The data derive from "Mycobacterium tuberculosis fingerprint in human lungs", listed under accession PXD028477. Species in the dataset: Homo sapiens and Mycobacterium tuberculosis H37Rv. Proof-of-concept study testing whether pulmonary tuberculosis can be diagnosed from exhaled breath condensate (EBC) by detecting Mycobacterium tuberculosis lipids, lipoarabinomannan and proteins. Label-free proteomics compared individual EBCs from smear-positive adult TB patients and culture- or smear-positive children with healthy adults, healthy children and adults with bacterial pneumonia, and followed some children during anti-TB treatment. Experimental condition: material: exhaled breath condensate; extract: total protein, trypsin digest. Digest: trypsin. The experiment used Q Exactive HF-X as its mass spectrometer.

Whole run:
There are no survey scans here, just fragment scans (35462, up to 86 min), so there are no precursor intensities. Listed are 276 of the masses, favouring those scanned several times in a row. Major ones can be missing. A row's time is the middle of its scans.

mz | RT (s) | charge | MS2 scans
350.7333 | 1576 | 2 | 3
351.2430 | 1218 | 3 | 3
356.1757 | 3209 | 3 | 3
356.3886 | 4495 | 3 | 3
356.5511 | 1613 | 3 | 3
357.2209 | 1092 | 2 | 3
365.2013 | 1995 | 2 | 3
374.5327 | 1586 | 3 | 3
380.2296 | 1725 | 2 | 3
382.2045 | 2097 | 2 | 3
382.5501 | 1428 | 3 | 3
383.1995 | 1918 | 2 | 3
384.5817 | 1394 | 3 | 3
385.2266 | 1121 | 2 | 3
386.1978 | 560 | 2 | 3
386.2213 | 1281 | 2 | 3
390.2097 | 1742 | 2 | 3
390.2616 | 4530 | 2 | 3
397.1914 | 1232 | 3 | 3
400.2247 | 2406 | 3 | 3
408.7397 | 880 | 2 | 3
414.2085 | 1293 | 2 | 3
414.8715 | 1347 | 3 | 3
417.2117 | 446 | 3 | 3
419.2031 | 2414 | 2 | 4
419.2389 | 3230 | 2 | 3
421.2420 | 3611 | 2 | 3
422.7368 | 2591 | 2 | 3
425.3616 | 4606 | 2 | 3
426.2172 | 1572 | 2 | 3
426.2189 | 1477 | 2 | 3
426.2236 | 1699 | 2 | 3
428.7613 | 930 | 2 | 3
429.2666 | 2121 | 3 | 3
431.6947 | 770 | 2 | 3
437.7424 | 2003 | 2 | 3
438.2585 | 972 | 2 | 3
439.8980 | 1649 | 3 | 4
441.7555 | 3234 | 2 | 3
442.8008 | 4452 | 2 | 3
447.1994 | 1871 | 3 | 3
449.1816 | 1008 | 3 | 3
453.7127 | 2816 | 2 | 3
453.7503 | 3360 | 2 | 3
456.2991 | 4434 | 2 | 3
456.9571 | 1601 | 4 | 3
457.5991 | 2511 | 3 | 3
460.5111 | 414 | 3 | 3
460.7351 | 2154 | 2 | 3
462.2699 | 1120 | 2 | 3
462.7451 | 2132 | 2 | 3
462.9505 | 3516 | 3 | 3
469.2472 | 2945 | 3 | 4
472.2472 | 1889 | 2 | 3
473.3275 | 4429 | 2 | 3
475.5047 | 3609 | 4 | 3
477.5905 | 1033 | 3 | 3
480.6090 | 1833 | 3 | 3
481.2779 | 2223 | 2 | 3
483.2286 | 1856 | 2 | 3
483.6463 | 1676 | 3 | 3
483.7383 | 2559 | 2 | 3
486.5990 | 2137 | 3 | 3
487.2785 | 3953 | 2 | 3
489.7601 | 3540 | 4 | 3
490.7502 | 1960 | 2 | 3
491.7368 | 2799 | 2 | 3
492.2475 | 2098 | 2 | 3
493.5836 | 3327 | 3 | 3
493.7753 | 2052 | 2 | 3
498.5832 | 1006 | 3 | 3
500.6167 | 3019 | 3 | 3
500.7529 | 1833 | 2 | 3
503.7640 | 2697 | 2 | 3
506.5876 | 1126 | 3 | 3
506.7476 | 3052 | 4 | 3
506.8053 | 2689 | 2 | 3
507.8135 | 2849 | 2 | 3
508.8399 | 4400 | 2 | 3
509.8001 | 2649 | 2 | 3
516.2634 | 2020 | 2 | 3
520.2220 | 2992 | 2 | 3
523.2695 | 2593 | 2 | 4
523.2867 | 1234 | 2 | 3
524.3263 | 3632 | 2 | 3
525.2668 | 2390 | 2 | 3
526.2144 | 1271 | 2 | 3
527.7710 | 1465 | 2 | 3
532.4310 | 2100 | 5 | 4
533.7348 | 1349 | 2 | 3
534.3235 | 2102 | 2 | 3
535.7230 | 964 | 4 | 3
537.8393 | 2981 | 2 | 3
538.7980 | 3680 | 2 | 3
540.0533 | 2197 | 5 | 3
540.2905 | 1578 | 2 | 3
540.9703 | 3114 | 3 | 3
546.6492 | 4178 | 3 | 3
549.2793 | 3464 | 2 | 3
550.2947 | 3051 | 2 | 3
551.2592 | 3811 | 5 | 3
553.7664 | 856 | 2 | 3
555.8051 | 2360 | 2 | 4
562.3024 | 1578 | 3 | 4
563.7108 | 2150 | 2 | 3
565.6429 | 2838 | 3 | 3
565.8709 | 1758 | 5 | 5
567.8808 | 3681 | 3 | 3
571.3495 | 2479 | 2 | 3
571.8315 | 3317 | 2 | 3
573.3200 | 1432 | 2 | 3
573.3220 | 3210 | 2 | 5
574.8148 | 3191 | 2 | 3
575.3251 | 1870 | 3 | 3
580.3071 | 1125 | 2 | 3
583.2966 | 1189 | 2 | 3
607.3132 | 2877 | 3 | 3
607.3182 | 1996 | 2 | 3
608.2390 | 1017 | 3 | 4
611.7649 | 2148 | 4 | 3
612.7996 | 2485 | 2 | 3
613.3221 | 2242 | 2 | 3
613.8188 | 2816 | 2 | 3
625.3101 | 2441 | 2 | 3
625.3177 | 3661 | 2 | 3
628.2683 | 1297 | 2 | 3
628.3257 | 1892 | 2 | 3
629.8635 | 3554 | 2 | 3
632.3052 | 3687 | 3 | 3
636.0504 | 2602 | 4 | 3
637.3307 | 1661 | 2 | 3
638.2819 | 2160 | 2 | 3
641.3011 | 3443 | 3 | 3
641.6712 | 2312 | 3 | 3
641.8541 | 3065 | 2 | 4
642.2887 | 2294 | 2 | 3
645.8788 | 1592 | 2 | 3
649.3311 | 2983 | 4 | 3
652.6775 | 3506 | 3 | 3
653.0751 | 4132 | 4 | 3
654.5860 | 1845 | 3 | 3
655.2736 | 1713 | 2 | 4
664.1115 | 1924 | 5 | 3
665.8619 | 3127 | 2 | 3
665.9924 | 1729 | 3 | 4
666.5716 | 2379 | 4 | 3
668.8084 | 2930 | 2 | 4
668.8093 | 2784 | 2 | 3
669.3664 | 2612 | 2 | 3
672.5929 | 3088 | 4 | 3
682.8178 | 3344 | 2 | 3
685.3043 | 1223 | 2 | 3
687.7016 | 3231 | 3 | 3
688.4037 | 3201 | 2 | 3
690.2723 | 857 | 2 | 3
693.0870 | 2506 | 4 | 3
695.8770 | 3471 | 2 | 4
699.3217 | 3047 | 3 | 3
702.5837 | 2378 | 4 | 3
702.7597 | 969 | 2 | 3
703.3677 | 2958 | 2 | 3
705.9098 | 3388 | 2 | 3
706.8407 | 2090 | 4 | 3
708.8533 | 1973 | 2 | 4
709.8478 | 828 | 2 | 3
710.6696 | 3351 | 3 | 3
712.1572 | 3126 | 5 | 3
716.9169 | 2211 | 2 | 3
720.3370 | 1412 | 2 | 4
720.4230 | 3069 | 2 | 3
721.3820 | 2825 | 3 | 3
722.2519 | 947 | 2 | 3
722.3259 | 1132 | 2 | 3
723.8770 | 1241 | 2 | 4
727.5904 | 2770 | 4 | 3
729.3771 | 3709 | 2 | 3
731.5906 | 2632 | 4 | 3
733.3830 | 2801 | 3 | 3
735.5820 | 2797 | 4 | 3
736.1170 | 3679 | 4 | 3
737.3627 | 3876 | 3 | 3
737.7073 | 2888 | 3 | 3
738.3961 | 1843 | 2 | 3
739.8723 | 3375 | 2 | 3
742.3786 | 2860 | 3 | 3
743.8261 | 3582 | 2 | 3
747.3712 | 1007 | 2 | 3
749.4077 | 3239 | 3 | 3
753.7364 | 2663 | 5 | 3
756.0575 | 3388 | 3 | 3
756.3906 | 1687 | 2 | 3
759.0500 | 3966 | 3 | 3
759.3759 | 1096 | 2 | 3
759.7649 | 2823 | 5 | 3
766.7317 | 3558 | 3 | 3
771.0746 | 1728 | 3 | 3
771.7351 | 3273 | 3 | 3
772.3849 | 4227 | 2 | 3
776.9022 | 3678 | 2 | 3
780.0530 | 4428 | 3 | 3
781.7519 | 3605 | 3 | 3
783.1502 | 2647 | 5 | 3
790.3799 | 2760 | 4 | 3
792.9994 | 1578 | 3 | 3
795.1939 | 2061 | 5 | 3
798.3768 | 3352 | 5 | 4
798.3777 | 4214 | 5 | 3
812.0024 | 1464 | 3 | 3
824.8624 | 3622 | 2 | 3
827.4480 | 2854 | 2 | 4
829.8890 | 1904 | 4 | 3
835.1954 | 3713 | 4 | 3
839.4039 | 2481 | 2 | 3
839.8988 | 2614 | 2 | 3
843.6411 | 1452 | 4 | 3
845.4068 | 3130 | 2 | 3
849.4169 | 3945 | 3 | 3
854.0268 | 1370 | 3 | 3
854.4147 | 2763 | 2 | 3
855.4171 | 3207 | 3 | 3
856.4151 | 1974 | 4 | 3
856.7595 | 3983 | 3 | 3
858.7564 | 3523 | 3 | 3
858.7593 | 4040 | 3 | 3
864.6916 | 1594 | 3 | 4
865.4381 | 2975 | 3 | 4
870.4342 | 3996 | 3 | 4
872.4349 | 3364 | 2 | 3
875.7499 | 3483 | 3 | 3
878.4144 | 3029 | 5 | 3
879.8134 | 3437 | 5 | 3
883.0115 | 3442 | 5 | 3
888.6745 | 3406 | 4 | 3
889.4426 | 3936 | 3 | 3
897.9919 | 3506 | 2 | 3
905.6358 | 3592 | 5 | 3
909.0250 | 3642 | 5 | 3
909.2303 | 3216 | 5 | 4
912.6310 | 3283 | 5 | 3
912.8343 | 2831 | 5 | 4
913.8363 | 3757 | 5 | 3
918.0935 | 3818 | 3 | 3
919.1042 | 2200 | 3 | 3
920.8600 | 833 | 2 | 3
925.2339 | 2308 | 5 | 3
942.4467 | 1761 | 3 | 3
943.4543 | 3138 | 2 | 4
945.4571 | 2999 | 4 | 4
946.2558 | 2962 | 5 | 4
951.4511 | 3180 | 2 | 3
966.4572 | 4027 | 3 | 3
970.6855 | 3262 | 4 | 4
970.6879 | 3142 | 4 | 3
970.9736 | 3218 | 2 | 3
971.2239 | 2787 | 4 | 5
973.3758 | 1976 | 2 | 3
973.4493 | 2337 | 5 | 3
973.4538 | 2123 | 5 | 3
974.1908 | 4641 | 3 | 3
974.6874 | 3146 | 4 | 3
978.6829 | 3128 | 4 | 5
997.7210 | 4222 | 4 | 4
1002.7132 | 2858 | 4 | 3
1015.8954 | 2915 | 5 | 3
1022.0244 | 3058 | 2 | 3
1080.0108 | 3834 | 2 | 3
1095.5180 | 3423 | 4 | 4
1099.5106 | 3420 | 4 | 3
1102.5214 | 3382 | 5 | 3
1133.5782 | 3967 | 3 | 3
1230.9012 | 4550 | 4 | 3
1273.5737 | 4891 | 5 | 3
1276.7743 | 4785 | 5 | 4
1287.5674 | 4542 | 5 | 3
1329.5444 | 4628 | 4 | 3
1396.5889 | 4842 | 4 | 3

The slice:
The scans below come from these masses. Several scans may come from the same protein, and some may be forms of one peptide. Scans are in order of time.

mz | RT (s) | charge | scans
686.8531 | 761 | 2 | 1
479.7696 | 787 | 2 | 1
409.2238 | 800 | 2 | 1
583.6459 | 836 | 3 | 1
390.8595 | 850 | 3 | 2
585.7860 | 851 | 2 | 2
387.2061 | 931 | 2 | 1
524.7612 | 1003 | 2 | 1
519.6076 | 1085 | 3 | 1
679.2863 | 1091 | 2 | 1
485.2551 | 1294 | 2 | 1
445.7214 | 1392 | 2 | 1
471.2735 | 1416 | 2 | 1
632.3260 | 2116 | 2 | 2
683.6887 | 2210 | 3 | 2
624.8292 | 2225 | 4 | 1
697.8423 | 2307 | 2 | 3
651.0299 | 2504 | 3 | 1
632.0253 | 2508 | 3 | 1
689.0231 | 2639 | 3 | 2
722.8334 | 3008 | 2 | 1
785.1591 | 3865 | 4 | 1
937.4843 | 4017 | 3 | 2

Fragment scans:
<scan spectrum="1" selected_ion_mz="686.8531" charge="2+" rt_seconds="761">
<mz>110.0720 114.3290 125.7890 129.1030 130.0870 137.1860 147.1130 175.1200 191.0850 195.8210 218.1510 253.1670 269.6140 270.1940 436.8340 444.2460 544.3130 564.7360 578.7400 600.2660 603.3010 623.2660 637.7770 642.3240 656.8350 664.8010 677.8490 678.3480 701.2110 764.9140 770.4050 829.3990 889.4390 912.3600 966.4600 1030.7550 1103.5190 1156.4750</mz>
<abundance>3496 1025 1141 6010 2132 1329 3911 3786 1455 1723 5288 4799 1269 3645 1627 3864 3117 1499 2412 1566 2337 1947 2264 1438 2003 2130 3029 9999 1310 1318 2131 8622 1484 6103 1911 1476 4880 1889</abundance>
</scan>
Peptide call: IRHHPEHFSGR [confident, 99%]
Peak annotations: 110.0720 = Imm-H, 175.1200 = y1, 253.1670 = b2-NH3, 270.1940 = b2, 544.3130 = b4, 603.3010 = y5, 677.8490 = parent-H2O^2+, 678.3480 = parent-NH3^2+, 770.4050 = b6, 829.3990 = y7, 966.4600 = y8, 1103.5190 = y9

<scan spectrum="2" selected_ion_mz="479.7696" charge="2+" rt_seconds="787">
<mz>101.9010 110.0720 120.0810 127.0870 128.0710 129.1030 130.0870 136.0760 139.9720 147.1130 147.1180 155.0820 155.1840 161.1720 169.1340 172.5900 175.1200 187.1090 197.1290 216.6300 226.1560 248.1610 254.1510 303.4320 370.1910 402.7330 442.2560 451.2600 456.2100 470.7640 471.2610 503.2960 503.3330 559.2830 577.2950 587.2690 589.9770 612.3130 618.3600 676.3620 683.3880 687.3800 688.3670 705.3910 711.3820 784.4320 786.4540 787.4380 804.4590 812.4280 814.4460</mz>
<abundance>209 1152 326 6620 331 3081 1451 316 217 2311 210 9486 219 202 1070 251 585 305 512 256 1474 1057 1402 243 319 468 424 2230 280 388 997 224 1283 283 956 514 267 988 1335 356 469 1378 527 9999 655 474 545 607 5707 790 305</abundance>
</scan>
Peptide call: DKPN(deam)RVTK [confident, 99%]
Peak annotations: 129.1030 = y1-H2O, 130.0870 = y1-NH3, 147.1130 = y1, 248.1610 = y2, 456.2100 = b4, 470.7640 = parent-H2O^2+, 471.2610 = parent-NH3^2+, 503.3330 = y4, 612.3130 = b5, 618.3600 = y5, 683.3880 = a6, 711.3820 = b6, 784.4320 = a7, 812.4280 = b7

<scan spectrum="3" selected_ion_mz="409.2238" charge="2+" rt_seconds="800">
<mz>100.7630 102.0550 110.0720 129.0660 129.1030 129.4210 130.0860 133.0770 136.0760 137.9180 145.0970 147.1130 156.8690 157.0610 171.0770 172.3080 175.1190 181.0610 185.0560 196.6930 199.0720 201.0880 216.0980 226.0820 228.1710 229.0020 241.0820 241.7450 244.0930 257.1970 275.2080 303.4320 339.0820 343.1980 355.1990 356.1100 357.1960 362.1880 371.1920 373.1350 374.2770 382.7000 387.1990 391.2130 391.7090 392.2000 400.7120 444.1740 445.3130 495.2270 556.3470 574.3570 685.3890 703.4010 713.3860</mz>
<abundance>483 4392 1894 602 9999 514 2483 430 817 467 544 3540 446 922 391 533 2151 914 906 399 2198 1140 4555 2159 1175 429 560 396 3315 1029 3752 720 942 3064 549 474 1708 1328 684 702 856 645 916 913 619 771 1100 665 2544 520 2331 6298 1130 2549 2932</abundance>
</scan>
Peptide call: NEEAVKK [confident, 99%]
Peak annotations: 102.0550 = Imm-E, 129.1030 = y1-H2O, 130.0860 = y1-NH3, 147.1130 = y1, 201.0880 = EA internal, 216.0980 = a2, 226.0820 = b2-H2O, 228.1710 = VK internal, 244.0930 = b2, 257.1970 = y2-H2O, 275.2080 = y2, 343.1980 = y6-H2O^2+, 356.1100 = b3-NH3, 373.1350 = b3, 374.2770 = y3, 400.7120 = parent-NH3^2+, 444.1740 = b4, 445.3130 = y4, 556.3470 = y5-H2O, 574.3570 = y5, 685.3890 = y6-H2O, 703.4010 = y6

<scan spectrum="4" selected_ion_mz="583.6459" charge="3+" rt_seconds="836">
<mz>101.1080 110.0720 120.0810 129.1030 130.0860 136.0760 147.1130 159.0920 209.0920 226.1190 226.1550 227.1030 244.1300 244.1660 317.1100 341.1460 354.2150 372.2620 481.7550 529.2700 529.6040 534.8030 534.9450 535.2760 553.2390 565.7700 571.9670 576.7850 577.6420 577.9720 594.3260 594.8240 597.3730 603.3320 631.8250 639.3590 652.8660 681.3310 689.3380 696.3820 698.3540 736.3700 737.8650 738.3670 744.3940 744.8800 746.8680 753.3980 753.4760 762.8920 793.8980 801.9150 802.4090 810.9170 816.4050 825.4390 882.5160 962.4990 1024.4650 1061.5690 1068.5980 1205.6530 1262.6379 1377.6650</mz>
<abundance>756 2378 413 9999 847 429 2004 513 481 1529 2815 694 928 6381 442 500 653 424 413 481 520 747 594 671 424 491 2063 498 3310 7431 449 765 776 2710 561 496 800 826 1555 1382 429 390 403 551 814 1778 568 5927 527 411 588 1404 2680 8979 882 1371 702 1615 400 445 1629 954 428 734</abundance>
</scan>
Peptide call: KDNSVHWERPQKPK [confident, 99%]
Peak annotations: 101.1080 = a1, 110.0720 = Imm-H, 129.1030 = y1-H2O, 130.0860 = y1-NH3, 147.1130 = y1, 159.0920 = Imm-W, 226.1190 = b2-H2O, 226.1550 = y2-H2O, 227.1030 = b2-NH3, 244.1300 = b2, 244.1660 = y2, 317.1100 = DNS internal, 341.1460 = b3-NH3, 354.2150 = PQK internal, 372.2620 = y3, 534.8030 = y8^2+, 576.7850 = b9^2+, 577.6420 = parent-H2O^3+, 577.9720 = parent-NH3^3+, 594.3260 = y9-H2O^2+, 594.8240 = y9-NH3^2+, 597.3730 = y5, 603.3320 = y9^2+, 652.8660 = y10^2+, 681.3310 = b6, 689.3380 = b11^2+, 696.3820 = y11^2+, 744.3940 = y12-H2O^2+, 744.8800 = b12-NH3^2+, 753.4760 = y6, 801.9150 = b13^2+, 802.4090 = y13-NH3^2+, 810.9170 = y13^2+, 882.5160 = y7, 1068.5980 = y8, 1205.6530 = y9, 1377.6650 = b11

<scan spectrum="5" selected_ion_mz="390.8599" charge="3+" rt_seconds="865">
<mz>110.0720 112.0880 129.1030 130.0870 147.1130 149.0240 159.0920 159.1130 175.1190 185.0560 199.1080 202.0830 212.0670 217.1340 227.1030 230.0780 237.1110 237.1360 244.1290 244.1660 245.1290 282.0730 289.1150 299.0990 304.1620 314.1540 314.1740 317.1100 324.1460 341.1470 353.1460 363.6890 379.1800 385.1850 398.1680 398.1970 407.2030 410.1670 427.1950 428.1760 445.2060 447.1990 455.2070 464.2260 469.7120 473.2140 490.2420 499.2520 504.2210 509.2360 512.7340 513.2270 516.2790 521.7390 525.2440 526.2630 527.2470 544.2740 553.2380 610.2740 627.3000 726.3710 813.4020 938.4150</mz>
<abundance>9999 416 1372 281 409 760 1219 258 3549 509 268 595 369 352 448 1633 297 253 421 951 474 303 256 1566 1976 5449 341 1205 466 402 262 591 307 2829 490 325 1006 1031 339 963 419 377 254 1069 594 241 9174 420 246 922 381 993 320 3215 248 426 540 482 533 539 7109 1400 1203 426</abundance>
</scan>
Relative to scan 4, the neutral mass is about 578.36 Da lighter. The peaks in common include scan 4's b2. Moved by the same mass, divided by the ion's charge: scan 4's y6 to 175.1190 (y1 here), y7 to 304.1620 (y2 here), y8 to 490.2420 (y3 here), y9 to 627.3000 (y4 here), y9^2+ to 314.1540 (y4^2+ here).
Peptide call: KDNSVHWER [confident, 99%]
Peak annotations: 110.0720 = Imm-H, 112.0880 = Imm-R-NH3, 159.0920 = Imm-W, 175.1190 = y1, 202.0830 = NS internal, 227.1030 = b2-NH3, 230.0780 = DN internal, 237.1110 = y3-NH3^2+, 237.1360 = VH internal, 244.1290 = b2, 299.0990 = DNS-H2O internal, 304.1620 = y2, 314.1540 = y4^2+, 317.1100 = DNS internal, 324.1460 = HW internal, 341.1470 = b3-NH3, 363.6890 = y5^2+, 385.1850 = parent-NH3^3+, 398.1970 = y6-H2O^2+, 407.2030 = y6^2+, 427.1950 = b4-H2O, 428.1760 = b4-NH3, 445.2060 = b4, 464.2260 = y7^2+, 473.2140 = y3-NH3, 490.2420 = y3, 512.7340 = y8-H2O^2+, 513.2270 = y8-NH3^2+, 516.2790 = a5, 521.7390 = y8^2+, 526.2630 = b5-H2O, 527.2470 = b5-NH3, 544.2740 = b5, 610.2740 = y4-NH3, 627.3000 = y4, 726.3710 = y5, 813.4020 = y6

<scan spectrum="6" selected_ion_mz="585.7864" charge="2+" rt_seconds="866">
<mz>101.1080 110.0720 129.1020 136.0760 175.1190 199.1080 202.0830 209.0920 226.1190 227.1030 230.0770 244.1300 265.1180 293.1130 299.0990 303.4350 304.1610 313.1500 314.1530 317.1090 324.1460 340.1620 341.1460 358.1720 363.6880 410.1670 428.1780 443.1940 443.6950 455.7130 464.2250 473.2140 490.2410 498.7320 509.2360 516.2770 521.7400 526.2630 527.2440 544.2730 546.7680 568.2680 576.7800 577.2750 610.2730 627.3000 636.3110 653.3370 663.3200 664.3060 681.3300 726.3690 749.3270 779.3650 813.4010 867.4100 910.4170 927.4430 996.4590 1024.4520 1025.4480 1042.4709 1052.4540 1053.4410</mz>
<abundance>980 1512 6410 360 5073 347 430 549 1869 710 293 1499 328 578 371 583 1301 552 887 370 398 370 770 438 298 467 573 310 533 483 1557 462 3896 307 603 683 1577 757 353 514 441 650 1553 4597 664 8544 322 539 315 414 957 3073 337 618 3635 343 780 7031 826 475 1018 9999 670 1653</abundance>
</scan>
Same neutral mass as scan 5, in a different charge state and at about the same time. Shared peaks include scan 5's y3, y4, y4^2+, y5, y5^2+, y6, y7^2+ and y8^2+.
Peptide call: KDNSVHWER [confident, 99%]
Peak annotations: 101.1080 = a1, 110.0720 = Imm-H, 175.1190 = y1, 202.0830 = NS internal, 226.1190 = b2-H2O, 227.1030 = b2-NH3, 230.0770 = DN internal, 244.1300 = b2, 299.0990 = DNS-H2O internal, 304.1610 = y2, 314.1530 = y4^2+, 317.1090 = DNS internal, 324.1460 = HW internal, 340.1620 = b3-H2O, 341.1460 = b3-NH3, 358.1720 = b3, 363.6880 = y5^2+, 428.1780 = b4-NH3, 455.7130 = y7-NH3^2+, 464.2250 = y7^2+, 473.2140 = y3-NH3, 490.2410 = y3, 498.7320 = b8^2+, 516.2770 = a5, 521.7400 = y8^2+, 526.2630 = b5-H2O, 527.2440 = b5-NH3, 544.2730 = b5, 576.7800 = parent-H2O^2+, 577.2750 = parent-NH3^2+, 610.2730 = y4-NH3, 627.3000 = y4, 653.3370 = a6, 663.3200 = b6-H2O, 664.3060 = b6-NH3, 681.3300 = b6, 726.3690 = y5, 813.4010 = y6, 867.4100 = b7, 910.4170 = y7-NH3, 927.4430 = y7, 996.4590 = b8, 1024.4520 = y8-H2O, 1025.4480 = y8-NH3, 1042.4709 = y8

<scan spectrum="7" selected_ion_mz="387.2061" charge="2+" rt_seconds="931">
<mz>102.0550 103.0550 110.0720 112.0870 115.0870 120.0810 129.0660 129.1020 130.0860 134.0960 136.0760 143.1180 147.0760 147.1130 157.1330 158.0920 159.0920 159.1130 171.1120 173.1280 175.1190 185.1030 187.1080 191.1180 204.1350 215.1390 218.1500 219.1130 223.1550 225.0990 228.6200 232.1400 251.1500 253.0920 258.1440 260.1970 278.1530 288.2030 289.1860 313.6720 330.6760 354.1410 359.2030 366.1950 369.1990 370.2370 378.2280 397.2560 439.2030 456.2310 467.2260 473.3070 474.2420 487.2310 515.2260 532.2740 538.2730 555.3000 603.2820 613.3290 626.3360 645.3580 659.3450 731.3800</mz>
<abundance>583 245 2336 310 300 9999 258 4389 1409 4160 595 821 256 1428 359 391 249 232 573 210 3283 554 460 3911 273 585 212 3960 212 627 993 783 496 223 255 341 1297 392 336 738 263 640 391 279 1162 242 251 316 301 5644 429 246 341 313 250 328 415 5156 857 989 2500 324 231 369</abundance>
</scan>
Peptide call: FAVSHGR [confident, 99%]
Peak annotations: 110.0720 = Imm-H, 112.0870 = Imm-R-NH3, 120.0810 = Imm-F, 143.1180 = AV-CO internal, 158.0920 = y1-NH3, 159.1130 = VS-CO internal, 171.1120 = AV internal, 175.1190 = y1, 187.1080 = VS internal, 191.1180 = a2, 219.1130 = b2, 225.0990 = SH internal, 228.6200 = y4^2+, 232.1400 = y2, 258.1440 = AVS internal, 278.1530 = y5^2+, 313.6720 = y6^2+, 369.1990 = y3, 439.2030 = y4-NH3, 456.2310 = y4, 538.2730 = y5-NH3, 555.3000 = y5, 626.3360 = y6

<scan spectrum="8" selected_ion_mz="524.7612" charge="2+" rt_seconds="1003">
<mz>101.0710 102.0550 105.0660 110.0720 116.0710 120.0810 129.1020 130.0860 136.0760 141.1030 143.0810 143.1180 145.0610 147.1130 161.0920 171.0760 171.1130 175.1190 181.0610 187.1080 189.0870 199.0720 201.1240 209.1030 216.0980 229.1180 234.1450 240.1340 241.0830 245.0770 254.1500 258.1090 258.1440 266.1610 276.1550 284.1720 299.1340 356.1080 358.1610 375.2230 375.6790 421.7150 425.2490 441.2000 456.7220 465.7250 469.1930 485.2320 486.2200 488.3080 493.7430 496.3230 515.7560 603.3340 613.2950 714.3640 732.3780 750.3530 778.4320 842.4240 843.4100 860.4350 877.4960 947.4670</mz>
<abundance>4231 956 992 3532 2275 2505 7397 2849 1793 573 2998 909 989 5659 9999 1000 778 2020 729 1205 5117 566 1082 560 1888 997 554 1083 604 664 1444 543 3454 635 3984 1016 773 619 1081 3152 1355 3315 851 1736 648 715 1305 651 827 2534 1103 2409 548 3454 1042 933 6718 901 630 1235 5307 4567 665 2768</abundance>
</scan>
Peptide call: TSQEDLVEK [confident, 99%]
Peak annotations: 101.0710 = Imm-Q, 102.0550 = Imm-E, 129.1020 = y1-H2O, 130.0860 = y1-NH3, 147.1130 = y1, 161.0920 = a2, 171.0760 = b2-H2O, 189.0870 = b2, 201.1240 = DL-CO internal, 216.0980 = SQ internal, 229.1180 = DL internal, 245.0770 = ED internal, 258.1090 = QE internal, 258.1440 = y2-H2O, 276.1550 = y2, 299.1340 = b3-H2O, 358.1610 = EDL internal, 375.2230 = y3, 421.7150 = y7-H2O^2+, 465.7250 = y8-NH3^2+, 486.2200 = QEDL internal, 488.3080 = y4, 515.7560 = parent-H2O^2+, 603.3340 = y5, 714.3640 = y6-H2O, 732.3780 = y6, 842.4240 = y7-H2O, 843.4100 = y7-NH3, 860.4350 = y7, 947.4670 = y8

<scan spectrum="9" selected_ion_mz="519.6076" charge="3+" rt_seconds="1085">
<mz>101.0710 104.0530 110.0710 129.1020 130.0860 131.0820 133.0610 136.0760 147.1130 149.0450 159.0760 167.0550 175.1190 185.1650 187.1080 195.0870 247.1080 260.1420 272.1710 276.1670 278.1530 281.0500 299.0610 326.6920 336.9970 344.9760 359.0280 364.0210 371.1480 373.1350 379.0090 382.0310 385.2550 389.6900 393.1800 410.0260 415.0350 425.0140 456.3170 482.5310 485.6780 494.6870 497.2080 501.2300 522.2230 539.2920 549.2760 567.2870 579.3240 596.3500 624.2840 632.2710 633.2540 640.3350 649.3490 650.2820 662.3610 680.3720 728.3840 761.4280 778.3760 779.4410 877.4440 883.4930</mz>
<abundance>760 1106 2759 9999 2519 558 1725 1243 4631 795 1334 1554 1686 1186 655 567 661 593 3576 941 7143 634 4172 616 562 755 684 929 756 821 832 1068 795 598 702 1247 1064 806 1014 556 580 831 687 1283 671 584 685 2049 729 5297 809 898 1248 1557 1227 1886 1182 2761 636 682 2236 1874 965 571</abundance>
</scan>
Peptide call: TGTHGLLVKQEDMK [confident, 99%]
Peak annotations: 101.0710 = Imm-Q, 104.0530 = Imm-M, 110.0710 = Imm-H, 129.1020 = y1-H2O, 130.0860 = y1-NH3, 131.0820 = a2, 147.1130 = y1, 159.0760 = b2, 195.0870 = HG internal, 260.1420 = y2-H2O, 278.1530 = y2, 373.1350 = QED internal, 389.6900 = y6^2+, 393.1800 = y3, 501.2300 = KQED internal, 522.2230 = y4, 539.2920 = a6, 549.2760 = b6-H2O, 567.2870 = b6, 632.2710 = y5-H2O, 633.2540 = y5-NH3, 640.3350 = b12^2+, 649.3490 = y11^2+, 650.2820 = y5, 662.3610 = b7-H2O, 680.3720 = b7, 728.3840 = y13^2+, 761.4280 = b8-H2O, 778.3760 = y6, 779.4410 = b8, 877.4440 = y7

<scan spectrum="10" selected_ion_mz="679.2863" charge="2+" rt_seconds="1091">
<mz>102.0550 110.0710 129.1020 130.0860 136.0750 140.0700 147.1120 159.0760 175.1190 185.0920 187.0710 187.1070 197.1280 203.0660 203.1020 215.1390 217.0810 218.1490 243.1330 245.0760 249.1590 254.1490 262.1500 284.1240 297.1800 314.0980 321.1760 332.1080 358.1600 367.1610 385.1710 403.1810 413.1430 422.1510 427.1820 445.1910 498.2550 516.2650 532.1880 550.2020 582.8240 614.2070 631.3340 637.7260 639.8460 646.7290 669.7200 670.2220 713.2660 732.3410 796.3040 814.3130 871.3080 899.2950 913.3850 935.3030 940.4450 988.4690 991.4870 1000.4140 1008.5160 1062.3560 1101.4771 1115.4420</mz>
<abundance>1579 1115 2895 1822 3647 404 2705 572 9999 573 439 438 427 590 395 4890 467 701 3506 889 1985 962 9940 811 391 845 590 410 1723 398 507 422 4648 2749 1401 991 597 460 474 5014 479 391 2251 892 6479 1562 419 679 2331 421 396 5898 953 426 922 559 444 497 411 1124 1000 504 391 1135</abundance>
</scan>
Peptide call: LEDSVTYHC(triox)SR [probable, 90%]
Peak annotations: 102.0550 = Imm-E, 110.0710 = Imm-H, 136.0750 = Imm-Y, 175.1190 = y1, 187.1070 = SV internal, 203.0660 = DS internal, 215.1390 = a2, 217.0810 = ED-CO internal, 243.1330 = b2, 245.0760 = ED internal, 262.1500 = y2, 314.0980 = EDS-H2O internal, 332.1080 = EDS internal, 358.1600 = b3, 403.1810 = DSVT internal, 413.1430 = y3, 427.1820 = b4-H2O, 445.1910 = b4, 532.1880 = y4-H2O, 550.2020 = y4, 713.2660 = y5, 796.3040 = y6-H2O, 814.3130 = y6, 913.3850 = y7, 1000.4140 = y8, 1115.4420 = y9

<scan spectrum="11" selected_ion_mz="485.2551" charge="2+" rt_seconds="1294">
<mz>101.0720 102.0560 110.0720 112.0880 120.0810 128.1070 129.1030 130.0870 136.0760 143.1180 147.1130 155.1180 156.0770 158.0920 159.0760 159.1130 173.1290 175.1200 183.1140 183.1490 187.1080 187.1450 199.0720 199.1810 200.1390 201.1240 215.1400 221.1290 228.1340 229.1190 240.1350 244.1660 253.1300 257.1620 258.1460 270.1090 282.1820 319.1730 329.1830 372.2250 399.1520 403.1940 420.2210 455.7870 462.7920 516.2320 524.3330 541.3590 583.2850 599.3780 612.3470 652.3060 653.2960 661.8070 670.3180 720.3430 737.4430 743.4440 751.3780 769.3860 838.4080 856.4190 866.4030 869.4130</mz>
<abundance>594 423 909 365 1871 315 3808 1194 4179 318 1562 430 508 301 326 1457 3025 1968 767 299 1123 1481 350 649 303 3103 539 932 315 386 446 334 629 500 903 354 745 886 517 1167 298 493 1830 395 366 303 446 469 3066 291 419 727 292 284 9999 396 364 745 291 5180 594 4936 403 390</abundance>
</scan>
Peptide call: LSVSYTGSR [confident, 99%]
Peak annotations: 112.0880 = Imm-R-NH3, 136.0760 = Imm-Y, 158.0920 = y1-NH3, 159.0760 = TG internal, 159.1130 = SV-CO internal, 173.1290 = a2, 175.1200 = y1, 183.1140 = b2-H2O, 187.1080 = SV internal, 201.1240 = b2, 282.1820 = b3-H2O, 319.1730 = y3, 403.1940 = y4-NH3, 420.2210 = y4, 583.2850 = y5, 652.3060 = y6-H2O, 653.2960 = y6-NH3, 670.3180 = y6, 751.3780 = y7-H2O, 769.3860 = y7, 838.4080 = y8-H2O, 856.4190 = y8

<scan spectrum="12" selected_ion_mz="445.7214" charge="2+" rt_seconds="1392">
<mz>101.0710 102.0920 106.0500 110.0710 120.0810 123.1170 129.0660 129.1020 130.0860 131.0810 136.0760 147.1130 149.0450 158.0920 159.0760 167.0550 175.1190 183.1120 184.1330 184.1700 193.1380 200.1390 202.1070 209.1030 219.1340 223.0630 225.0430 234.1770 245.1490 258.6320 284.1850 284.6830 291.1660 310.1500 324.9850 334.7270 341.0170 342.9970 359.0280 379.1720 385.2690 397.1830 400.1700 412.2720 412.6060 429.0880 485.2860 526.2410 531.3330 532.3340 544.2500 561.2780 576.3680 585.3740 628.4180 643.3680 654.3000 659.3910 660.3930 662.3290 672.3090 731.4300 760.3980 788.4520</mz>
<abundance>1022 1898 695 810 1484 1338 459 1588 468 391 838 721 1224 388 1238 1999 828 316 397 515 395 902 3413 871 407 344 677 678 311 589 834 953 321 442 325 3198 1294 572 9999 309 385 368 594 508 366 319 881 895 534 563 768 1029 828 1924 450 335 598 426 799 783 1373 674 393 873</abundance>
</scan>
Peptide call: AHTSFQIS [probable, 90%]
Peak annotations: 101.0710 = Imm-Q, 106.0500 = y1, 110.0710 = Imm-H, 120.0810 = Imm-F, 209.1030 = b2, 219.1340 = y2, 310.1500 = b3, 379.1720 = b4-H2O, 397.1830 = b4, 526.2410 = b5-H2O, 544.2500 = b5, 654.3000 = b6-H2O, 672.3090 = b6

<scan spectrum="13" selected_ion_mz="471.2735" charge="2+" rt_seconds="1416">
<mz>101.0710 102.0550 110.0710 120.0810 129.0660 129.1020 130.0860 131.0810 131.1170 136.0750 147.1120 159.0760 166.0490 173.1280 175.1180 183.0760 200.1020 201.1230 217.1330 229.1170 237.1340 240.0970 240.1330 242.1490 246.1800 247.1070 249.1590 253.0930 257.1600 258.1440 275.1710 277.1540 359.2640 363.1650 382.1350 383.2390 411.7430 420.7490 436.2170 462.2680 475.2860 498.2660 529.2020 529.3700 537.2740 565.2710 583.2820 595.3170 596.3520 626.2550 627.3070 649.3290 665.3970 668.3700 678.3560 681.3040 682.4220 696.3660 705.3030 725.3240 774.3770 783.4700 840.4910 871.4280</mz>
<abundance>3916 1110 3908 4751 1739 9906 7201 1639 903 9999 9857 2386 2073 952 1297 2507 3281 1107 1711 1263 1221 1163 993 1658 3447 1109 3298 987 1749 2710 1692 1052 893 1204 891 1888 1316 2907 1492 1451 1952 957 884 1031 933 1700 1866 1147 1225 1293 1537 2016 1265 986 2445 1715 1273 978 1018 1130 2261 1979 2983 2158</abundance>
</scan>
Against scan 9, this peptide measures about 615.27 Da lighter. The peaks in common include scan 9's b2 and y1. Moved by the same mass, divided by the ion's charge: scan 9's y13^2+ to 420.7490 (y8^2+ here).
Peptide call: TGTH(ox)GLLVK [probable, 90%]
Peak annotations: 110.0710 = Imm-H, 129.1020 = y1-H2O, 130.0860 = y1-NH3, 131.0810 = a2, 147.1120 = y1, 159.0760 = b2, 246.1800 = y2, 359.2640 = y3, 411.7430 = y8-H2O^2+, 420.7490 = y8^2+, 462.2680 = parent-H2O^2+, 529.3700 = y5, 565.2710 = b6-H2O, 583.2820 = b6, 665.3970 = y6-NH3, 668.3700 = a7, 678.3560 = b7-H2O, 682.4220 = y6, 696.3660 = b7, 783.4700 = y7, 840.4910 = y8

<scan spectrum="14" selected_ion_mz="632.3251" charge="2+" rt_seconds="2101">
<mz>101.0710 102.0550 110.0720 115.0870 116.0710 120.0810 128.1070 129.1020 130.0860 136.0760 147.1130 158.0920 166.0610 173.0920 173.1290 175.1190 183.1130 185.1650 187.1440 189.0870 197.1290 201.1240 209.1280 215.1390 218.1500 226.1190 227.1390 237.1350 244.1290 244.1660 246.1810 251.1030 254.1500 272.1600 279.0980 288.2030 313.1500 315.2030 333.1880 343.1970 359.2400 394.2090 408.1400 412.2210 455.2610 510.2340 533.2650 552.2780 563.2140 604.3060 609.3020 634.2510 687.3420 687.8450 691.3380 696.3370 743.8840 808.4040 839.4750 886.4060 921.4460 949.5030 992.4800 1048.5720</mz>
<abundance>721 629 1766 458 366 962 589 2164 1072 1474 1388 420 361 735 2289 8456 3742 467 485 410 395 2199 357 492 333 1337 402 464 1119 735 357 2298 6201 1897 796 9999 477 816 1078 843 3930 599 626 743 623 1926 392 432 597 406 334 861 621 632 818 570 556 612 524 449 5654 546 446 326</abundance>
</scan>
Peptide call: VTAAPQSVC(triox)ALR [probable, 90%]
Peak annotations: 101.0710 = Imm-Q, 158.0920 = y1-NH3, 173.0920 = TA internal, 173.1290 = a2, 175.1190 = y1, 183.1130 = b2-H2O, 201.1240 = b2, 226.1190 = PQ internal, 244.1290 = TAA internal, 244.1660 = a3, 254.1500 = b3-H2O, 272.1600 = b3, 288.2030 = y2, 313.1500 = PQS internal, 315.2030 = a4, 343.1970 = b4, 359.2400 = y3, 412.2210 = PQSV internal, 510.2340 = y4, 563.2140 = PQSVC(triox) internal, 609.3020 = y5, 634.2510 = PQSVC(triox)A internal, 696.3370 = y6, 921.4460 = y8, 992.4800 = y9

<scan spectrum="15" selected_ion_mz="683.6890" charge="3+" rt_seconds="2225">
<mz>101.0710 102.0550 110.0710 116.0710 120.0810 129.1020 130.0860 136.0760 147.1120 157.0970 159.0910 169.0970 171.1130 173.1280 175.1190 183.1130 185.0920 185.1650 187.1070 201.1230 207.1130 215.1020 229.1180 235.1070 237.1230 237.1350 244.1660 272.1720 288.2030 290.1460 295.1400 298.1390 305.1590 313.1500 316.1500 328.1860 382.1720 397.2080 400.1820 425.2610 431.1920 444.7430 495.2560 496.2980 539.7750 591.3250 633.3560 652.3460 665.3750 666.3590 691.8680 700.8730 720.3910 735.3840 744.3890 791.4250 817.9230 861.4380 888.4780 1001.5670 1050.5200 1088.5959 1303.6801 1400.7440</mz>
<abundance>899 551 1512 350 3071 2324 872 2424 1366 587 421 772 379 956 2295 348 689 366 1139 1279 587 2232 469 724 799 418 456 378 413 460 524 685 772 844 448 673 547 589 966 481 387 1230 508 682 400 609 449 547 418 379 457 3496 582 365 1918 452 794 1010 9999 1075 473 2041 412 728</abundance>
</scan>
Peptide call: VDLSFSPSQSLPASHAHLR [confident, 99%]
Peak annotations: 101.0710 = Imm-Q, 110.0710 = Imm-H, 120.0810 = Imm-F, 157.0970 = SP-CO internal, 169.0970 = PA internal, 173.1280 = LS-CO internal, 175.1190 = y1, 183.1130 = LS-H2O internal, 185.0920 = SP internal, 187.1070 = a2, 201.1230 = LS internal, 207.1130 = SF-CO internal, 215.1020 = b2, 229.1180 = DL internal, 235.1070 = SF internal, 288.2030 = y2, 295.1400 = PSQ-H2O internal, 298.1390 = DLS-H2O internal, 313.1500 = PSQ internal, 316.1500 = DLS internal, 328.1860 = b3, 397.2080 = b4-H2O, 400.1820 = SPSQ internal, 425.2610 = y3, 444.7430 = y8^2+, 496.2980 = y4, 633.3560 = y5, 652.3460 = y12^2+, 691.8680 = y13-H2O^2+, 700.8730 = y13^2+, 720.3910 = y6, 735.3840 = y14-H2O^2+, 744.3890 = y14^2+, 791.4250 = y7, 817.9230 = y15^2+, 861.4380 = y16^2+, 888.4780 = y8, 1001.5670 = y9, 1088.5959 = y10, 1303.6801 = y12, 1400.7440 = y13

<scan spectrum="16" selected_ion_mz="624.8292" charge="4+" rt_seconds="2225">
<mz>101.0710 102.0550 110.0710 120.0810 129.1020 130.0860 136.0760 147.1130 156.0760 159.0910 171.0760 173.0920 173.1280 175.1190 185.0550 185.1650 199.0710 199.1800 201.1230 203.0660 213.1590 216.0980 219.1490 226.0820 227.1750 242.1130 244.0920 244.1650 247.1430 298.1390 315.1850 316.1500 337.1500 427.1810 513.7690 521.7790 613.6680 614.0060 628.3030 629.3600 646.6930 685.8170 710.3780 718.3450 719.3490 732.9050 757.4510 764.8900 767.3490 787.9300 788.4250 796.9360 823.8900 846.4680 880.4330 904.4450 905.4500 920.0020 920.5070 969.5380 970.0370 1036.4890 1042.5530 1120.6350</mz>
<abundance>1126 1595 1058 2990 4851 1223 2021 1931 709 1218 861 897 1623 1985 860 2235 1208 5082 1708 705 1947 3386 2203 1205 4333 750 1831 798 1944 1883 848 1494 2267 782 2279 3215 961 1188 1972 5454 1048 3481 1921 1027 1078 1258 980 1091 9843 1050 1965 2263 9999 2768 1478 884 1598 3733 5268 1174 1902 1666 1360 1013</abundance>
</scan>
Peptide call: NEDSLVFVQTDKSIYKPGQTVK [confident, 99%]
Peak annotations: 101.0710 = Imm-Q, 102.0550 = Imm-E, 120.0810 = Imm-F, 129.1020 = y1-H2O, 130.0860 = y1-NH3, 136.0760 = Imm-Y, 147.1130 = y1, 216.0980 = a2, 226.0820 = b2-H2O, 244.0920 = b2, 298.1390 = DSL-H2O internal, 315.1850 = y6^2+, 316.1500 = DSL internal, 613.6680 = y16^3+, 614.0060 = y16^3+ isotope, 629.3600 = y6, 646.6930 = y17^3+, 732.9050 = y13^2+, 757.4510 = y7, 787.9300 = y14-H2O^2+, 788.4250 = y14-NH3^2+, 796.9360 = y14^2+, 846.4680 = y15^2+, 904.4450 = b8, 920.0020 = y16^2+, 920.5070 = y8, 969.5380 = y17^2+, 970.0370 = y17^2+ isotope, 1120.6350 = y10

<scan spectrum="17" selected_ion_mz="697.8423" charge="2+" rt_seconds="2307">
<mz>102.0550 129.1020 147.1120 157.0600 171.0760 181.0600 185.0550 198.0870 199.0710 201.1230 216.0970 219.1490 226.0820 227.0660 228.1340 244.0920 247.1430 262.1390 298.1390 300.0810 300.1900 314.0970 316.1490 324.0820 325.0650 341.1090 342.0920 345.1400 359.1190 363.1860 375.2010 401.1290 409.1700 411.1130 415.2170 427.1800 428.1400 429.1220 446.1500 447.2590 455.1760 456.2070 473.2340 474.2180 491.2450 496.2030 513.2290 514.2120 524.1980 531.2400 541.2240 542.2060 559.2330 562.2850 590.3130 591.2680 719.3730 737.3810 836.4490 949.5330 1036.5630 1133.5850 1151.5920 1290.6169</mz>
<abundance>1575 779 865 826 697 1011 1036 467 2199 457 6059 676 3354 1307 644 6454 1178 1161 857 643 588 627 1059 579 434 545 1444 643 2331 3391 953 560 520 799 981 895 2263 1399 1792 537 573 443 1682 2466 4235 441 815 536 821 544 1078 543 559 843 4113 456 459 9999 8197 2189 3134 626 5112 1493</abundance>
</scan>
Peptide call: NEDSLVFVQTDK [confident, 99%]
Peak annotations: 102.0550 = Imm-E, 129.1020 = y1-H2O, 147.1120 = y1, 201.1230 = SL internal, 216.0970 = a2, 219.1490 = VF-CO internal, 226.0820 = b2-H2O, 227.0660 = b2-NH3, 228.1340 = VQ internal, 244.0920 = b2, 247.1430 = VF internal, 262.1390 = y2, 298.1390 = DSL-H2O internal, 300.1900 = SLV internal, 316.1490 = DSL internal, 341.1090 = b3-H2O, 342.0920 = b3-NH3, 345.1400 = QTD internal, 359.1190 = b3, 363.1860 = y3, 375.2010 = FVQ internal, 415.2170 = DSLV internal, 428.1400 = b4-H2O, 429.1220 = b4-NH3, 446.1500 = b4, 447.2590 = SLVF internal, 473.2340 = y4-H2O, 474.2180 = y4-NH3, 491.2450 = y4, 531.2400 = a5, 541.2240 = b5-H2O, 542.2060 = b5-NH3, 559.2330 = b5, 590.3130 = y5, 719.3730 = y6-H2O, 737.3810 = y6, 836.4490 = y7, 949.5330 = y8, 1036.5630 = y9, 1133.5850 = y10-H2O, 1151.5920 = y10

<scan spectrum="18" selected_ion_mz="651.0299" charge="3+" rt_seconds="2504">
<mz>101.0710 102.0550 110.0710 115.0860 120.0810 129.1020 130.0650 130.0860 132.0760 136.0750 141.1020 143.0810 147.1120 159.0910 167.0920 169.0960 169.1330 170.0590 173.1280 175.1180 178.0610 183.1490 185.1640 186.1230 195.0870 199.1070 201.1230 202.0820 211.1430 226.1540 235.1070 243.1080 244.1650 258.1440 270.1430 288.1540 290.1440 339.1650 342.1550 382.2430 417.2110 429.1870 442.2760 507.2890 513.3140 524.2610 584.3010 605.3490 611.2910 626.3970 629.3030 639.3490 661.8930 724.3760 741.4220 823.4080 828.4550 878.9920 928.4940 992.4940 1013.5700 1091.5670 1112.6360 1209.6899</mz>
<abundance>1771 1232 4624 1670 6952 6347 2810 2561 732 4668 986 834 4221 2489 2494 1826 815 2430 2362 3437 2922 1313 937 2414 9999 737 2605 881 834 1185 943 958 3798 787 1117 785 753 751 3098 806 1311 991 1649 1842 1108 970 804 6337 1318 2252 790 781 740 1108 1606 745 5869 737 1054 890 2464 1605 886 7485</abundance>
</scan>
Peptide call: GHFSISIPVK(cam)SDIAPVAR [probable, 90%]
Peak annotations: 110.0710 = Imm-H, 120.0810 = Imm-F, 141.1020 = AP-CO internal, 167.0920 = a2, 169.0960 = AP internal, 173.1280 = SI-CO internal, 175.1180 = y1, 183.1490 = IP-CO internal, 195.0870 = b2, 201.1230 = SI internal, 211.1430 = IP internal, 235.1070 = FS internal, 270.1430 = SIS-H2O internal, 288.1540 = SIS internal, 342.1550 = b3, 382.2430 = PVK(cam) internal, 429.1870 = b4, 442.2760 = y4, 507.2890 = y9^2+, 513.3140 = y5, 524.2610 = b5-H2O, 584.3010 = PVK(cam)SD internal, 605.3490 = y11^2+, 611.2910 = b6-H2O, 626.3970 = y6, 629.3030 = b6, 661.8930 = y12^2+, 724.3760 = b7-H2O, 741.4220 = y7, 828.4550 = y8, 878.9920 = y16^2+, 1013.5700 = y9, 1112.6360 = y10, 1209.6899 = y11

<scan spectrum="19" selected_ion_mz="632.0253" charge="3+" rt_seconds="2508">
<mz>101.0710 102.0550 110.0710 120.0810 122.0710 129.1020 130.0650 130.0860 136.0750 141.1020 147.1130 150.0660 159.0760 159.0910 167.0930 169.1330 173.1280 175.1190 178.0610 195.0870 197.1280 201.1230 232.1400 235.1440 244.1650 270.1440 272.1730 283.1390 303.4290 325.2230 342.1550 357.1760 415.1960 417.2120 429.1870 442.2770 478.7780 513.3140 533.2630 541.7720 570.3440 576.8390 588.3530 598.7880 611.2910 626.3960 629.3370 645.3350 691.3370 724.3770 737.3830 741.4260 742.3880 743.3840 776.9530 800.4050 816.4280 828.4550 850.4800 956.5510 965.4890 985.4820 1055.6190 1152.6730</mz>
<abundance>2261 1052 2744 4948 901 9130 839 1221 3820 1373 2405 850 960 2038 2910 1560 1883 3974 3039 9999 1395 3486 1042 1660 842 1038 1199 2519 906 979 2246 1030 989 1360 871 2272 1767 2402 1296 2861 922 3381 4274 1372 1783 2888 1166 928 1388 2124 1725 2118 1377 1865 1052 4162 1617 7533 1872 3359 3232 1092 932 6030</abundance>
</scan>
Against scan 18, the neutral mass is about 57.01 Da lighter. Recurring here: scan 18's b3, b4, y1, y4, y5, y6, y7 and y8. Shifted by that mass, divided by the ion's charge: that scan's y9 to 956.5510, y9^2+ to 478.7780, y10 to 1055.6190, y11 to 1152.6730, y11^2+ to 576.8390.
Peptide call: GHFSISIPVKSDIAPVAR [confident, 99%]
Peak annotations: 110.0710 = Imm-H, 120.0810 = Imm-F, 167.0930 = a2, 169.1330 = PV-CO internal, 173.1280 = SI-CO internal, 175.1190 = y1, 195.0870 = b2, 197.1280 = PV internal, 201.1230 = SI internal, 325.2230 = PVK internal, 342.1550 = b3, 429.1870 = b4, 442.2770 = y4, 478.7780 = y9^2+, 513.3140 = y5, 576.8390 = y11^2+, 611.2910 = b6-H2O, 626.3960 = y6, 724.3770 = b7-H2O, 741.4260 = y7, 742.3880 = b7, 776.9530 = y15^2+, 828.4550 = y8, 850.4800 = y16^2+, 956.5510 = y9, 1055.6190 = y10, 1152.6730 = y11

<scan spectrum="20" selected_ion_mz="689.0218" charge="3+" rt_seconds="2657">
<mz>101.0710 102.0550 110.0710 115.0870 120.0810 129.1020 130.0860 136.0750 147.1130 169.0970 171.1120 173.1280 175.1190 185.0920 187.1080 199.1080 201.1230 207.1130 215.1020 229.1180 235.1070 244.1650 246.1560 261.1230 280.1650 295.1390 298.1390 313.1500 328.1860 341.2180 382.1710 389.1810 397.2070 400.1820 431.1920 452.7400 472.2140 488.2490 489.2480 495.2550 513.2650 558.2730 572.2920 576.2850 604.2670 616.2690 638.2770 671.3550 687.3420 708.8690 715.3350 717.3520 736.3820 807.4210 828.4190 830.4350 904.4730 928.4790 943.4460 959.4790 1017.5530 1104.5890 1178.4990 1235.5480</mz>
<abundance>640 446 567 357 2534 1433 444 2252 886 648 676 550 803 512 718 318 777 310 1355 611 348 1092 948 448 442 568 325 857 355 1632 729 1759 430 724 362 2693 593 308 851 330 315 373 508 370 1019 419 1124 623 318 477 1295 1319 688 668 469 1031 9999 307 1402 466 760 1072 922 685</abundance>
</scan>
Peptide call: VDLSFSPSQSLPASH(ox)AHLR [unlikely, 35%]; or VDLSFSPSQSLPASHAH(ox)LR [unlikely, 35%]
Peak annotations for the leading candidate: 101.0710 = Imm-Q, 110.0710 = Imm-H, 120.0810 = Imm-F, 169.0970 = PA internal, 173.1280 = LS-CO internal, 175.1190 = y1, 185.0920 = SP internal, 187.1080 = a2, 201.1230 = LS internal, 207.1130 = SF-CO internal, 215.1020 = b2, 229.1180 = DL internal, 235.1070 = SF internal, 295.1390 = PSQ-H2O internal, 313.1500 = PSQ internal, 328.1860 = b3, 397.2070 = b4-H2O, 400.1820 = SPSQ internal, 452.7400 = y8^2+, 513.2650 = PSQSL internal, 708.8690 = y13^2+, 736.3820 = y6, 807.4210 = y7, 904.4730 = y8, 943.4460 = b9-H2O, 1017.5530 = y9, 1104.5890 = y10

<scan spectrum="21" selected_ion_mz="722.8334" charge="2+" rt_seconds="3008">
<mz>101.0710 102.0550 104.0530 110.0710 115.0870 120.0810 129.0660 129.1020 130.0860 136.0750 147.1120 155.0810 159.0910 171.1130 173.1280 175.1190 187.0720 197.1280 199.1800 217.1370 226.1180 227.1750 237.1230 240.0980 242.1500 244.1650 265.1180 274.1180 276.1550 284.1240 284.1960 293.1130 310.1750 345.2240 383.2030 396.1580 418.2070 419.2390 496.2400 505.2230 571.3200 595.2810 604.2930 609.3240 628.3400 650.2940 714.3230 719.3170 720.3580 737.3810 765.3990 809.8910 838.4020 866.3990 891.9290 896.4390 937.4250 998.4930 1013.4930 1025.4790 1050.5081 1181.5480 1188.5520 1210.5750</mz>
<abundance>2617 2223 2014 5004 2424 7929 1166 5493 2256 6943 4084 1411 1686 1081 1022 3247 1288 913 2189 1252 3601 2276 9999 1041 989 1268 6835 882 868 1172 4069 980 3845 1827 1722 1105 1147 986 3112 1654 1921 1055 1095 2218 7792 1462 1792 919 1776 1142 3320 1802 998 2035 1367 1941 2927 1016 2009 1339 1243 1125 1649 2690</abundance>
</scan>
Peptide call: QQYEMHGPEGLR [confident, 99%]
Peak annotations: 101.0710 = a1, 102.0550 = Imm-E, 104.0530 = Imm-M, 110.0710 = Imm-H, 136.0750 = Imm-Y, 175.1190 = y1, 240.0980 = b2-NH3, 284.1240 = GPE internal, 345.2240 = y3, 383.2030 = y7^2+, 571.3200 = y5, 628.3400 = y6, 650.2940 = y11-NH3^2+, 714.3230 = parent-NH3^2+, 765.3990 = y7, 896.4390 = y8, 1025.4790 = y9, 1188.5520 = y10

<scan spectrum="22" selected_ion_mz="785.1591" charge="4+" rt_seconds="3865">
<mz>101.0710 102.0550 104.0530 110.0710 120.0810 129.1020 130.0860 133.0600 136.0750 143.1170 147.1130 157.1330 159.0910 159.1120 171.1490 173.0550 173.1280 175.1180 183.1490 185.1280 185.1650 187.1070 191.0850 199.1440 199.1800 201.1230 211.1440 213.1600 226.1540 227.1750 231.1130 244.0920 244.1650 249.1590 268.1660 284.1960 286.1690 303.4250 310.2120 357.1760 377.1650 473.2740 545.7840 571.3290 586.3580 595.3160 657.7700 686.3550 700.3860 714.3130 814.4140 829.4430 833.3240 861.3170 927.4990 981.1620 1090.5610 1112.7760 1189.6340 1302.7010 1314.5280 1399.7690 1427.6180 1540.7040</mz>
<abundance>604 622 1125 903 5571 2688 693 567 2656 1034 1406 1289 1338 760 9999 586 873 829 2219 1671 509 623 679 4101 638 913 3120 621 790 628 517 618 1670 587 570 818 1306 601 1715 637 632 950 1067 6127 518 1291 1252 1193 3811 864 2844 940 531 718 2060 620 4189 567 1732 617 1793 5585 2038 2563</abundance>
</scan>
Peptide call: VVSMDENFHPLNELIPLVYIQDPKGNR [probable, 90%]
Peak annotations: 101.0710 = Imm-Q, 102.0550 = Imm-E, 104.0530 = Imm-M, 110.0710 = Imm-H, 120.0810 = Imm-F, 136.0750 = Imm-Y, 159.1120 = VS-CO internal, 171.1490 = a2, 175.1180 = y1, 183.1490 = PL-CO internal, 185.1650 = LV-CO internal, 187.1070 = VS internal, 199.1440 = b2, 199.1800 = LI-CO internal, 211.1440 = PL internal, 213.1600 = LV internal, 226.1540 = PK internal, 227.1750 = LI internal, 244.0920 = EN internal, 268.1660 = b3-H2O, 286.1690 = y5^2+, 310.2120 = PLV internal, 357.1760 = LNE internal, 473.2740 = PLVY internal, 545.7840 = y9^2+, 571.3290 = y5, 586.3580 = PLVYI internal, 595.3160 = y10^2+, 686.3550 = y6, 700.3860 = y12^2+, 814.4140 = y7, 927.4990 = y8, 1090.5610 = y9, 1189.6340 = y10, 1302.7010 = y11, 1399.7690 = y12

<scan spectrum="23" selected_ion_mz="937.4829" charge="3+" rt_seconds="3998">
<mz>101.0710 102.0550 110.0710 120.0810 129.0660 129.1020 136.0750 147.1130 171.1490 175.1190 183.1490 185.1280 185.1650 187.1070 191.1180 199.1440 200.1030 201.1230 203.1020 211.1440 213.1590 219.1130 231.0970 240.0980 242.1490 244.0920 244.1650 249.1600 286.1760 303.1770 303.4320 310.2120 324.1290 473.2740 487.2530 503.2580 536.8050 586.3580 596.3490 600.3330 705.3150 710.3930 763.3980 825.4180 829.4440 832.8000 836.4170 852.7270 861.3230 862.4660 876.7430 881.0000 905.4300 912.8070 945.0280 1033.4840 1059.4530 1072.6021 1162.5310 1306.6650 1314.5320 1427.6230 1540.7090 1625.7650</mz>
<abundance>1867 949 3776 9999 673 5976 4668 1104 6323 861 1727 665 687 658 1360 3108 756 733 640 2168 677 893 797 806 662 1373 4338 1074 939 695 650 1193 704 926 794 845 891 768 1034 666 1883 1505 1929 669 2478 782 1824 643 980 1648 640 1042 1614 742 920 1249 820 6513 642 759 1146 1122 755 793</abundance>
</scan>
Compared with scan 22, the neutral mass is about 327.18 Da lighter. Shared peaks include scan 22's b2. Moved by the same mass, divided by the ion's charge: scan 22's y8 to 600.3330 (y5 here), y9 to 763.3980 (y6 here), y10 to 862.4660 (y7 here), y12 to 1072.6021 (y9 here), y12^2+ to 536.8050 (y9^2+ here).
Peptide call: VVSMDENFHPLNELIPLVYIQDPK [confident, 99%]
Peak annotations: 101.0710 = Imm-Q, 102.0550 = Imm-E, 110.0710 = Imm-H, 120.0810 = Imm-F, 129.1020 = y1-H2O, 136.0750 = Imm-Y, 147.1130 = y1, 171.1490 = a2, 183.1490 = PL-CO internal, 185.1650 = LV-CO internal, 187.1070 = VS internal, 199.1440 = b2, 211.1440 = PL internal, 213.1590 = LV internal, 242.1490 = IQ internal, 244.0920 = EN internal, 244.1650 = y2, 286.1760 = b3, 310.2120 = PLV internal, 473.2740 = PLVY internal, 487.2530 = y4, 536.8050 = y9^2+, 586.3580 = PLVYI internal, 600.3330 = y5, 763.3980 = y6, 862.4660 = y7, 945.0280 = y16^2+, 1059.4530 = b9, 1072.6021 = y9, 1306.6650 = y22^2+, 1625.7650 = b14

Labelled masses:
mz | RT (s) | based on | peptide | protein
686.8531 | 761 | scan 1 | IRHHPEHFSGR | FN1
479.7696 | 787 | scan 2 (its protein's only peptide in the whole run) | DKPN(deam)RVTK | FGFR1 (rests on one peptide)
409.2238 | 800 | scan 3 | NEEAVKK | A2M (or a close relative)
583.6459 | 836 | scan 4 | KDNSVHWERPQKPK | A2M
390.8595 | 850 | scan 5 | KDNSVHWER | A2M
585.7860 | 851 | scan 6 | KDNSVHWER | A2M
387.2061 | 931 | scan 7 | FAVSHGR | FN1
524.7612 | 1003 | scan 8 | TSQEDLVEK | CFI
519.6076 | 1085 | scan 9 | TGTHGLLVKQEDMK | A2M
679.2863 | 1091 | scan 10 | LEDSVTYHC(triox)SR | CFB
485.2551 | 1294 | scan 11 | LSVSYTGSR | A2M
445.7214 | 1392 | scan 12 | AHTSFQIS | A2M (or a close relative)
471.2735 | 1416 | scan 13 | TGTH(ox)GLLVK | A2M
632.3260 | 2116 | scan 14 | VTAAPQSVC(triox)ALR | A2M
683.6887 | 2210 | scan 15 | VDLSFSPSQSLPASHAHLR | A2M
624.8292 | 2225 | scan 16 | NEDSLVFVQTDKSIYKPGQTVK | A2M
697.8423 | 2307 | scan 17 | NEDSLVFVQTDK | A2M
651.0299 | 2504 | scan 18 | GHFSISIPVK(cam)SDIAPVAR | A2M
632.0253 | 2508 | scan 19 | GHFSISIPVKSDIAPVAR | A2M
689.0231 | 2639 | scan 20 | VDLSFSPSQSLPASH(ox)AHLR (only a guess) | A2M, if the peptide is right
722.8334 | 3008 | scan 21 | QQYEMHGPEGLR | A2M
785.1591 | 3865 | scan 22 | VVSMDENFHPLNELIPLVYIQDPKGNR | A2M
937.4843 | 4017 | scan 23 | VVSMDENFHPLNELIPLVYIQDPK | A2M

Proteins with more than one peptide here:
- Scans 1 and 7: 2 peptides of Fibronectin (FN1, P02751). These scans cover residues 978-984 and 1481-1491 of its 2477 residues.
- Scans 3, 4, 5, 6, 9, 11, 12, 13, 14, 15, 16, 17, 18, 19, 21, 22 and 23: 15 peptides of Alpha-2-macroglobulin (A2M, P01023). These scans cover residues 124-145, 148-174, 508-539, 568-598, 693-704, 1171-1190 and 1357-1373 of its 1474 residues. 2 of the peptides could also come from a close relative. Scan 20 may belong here too.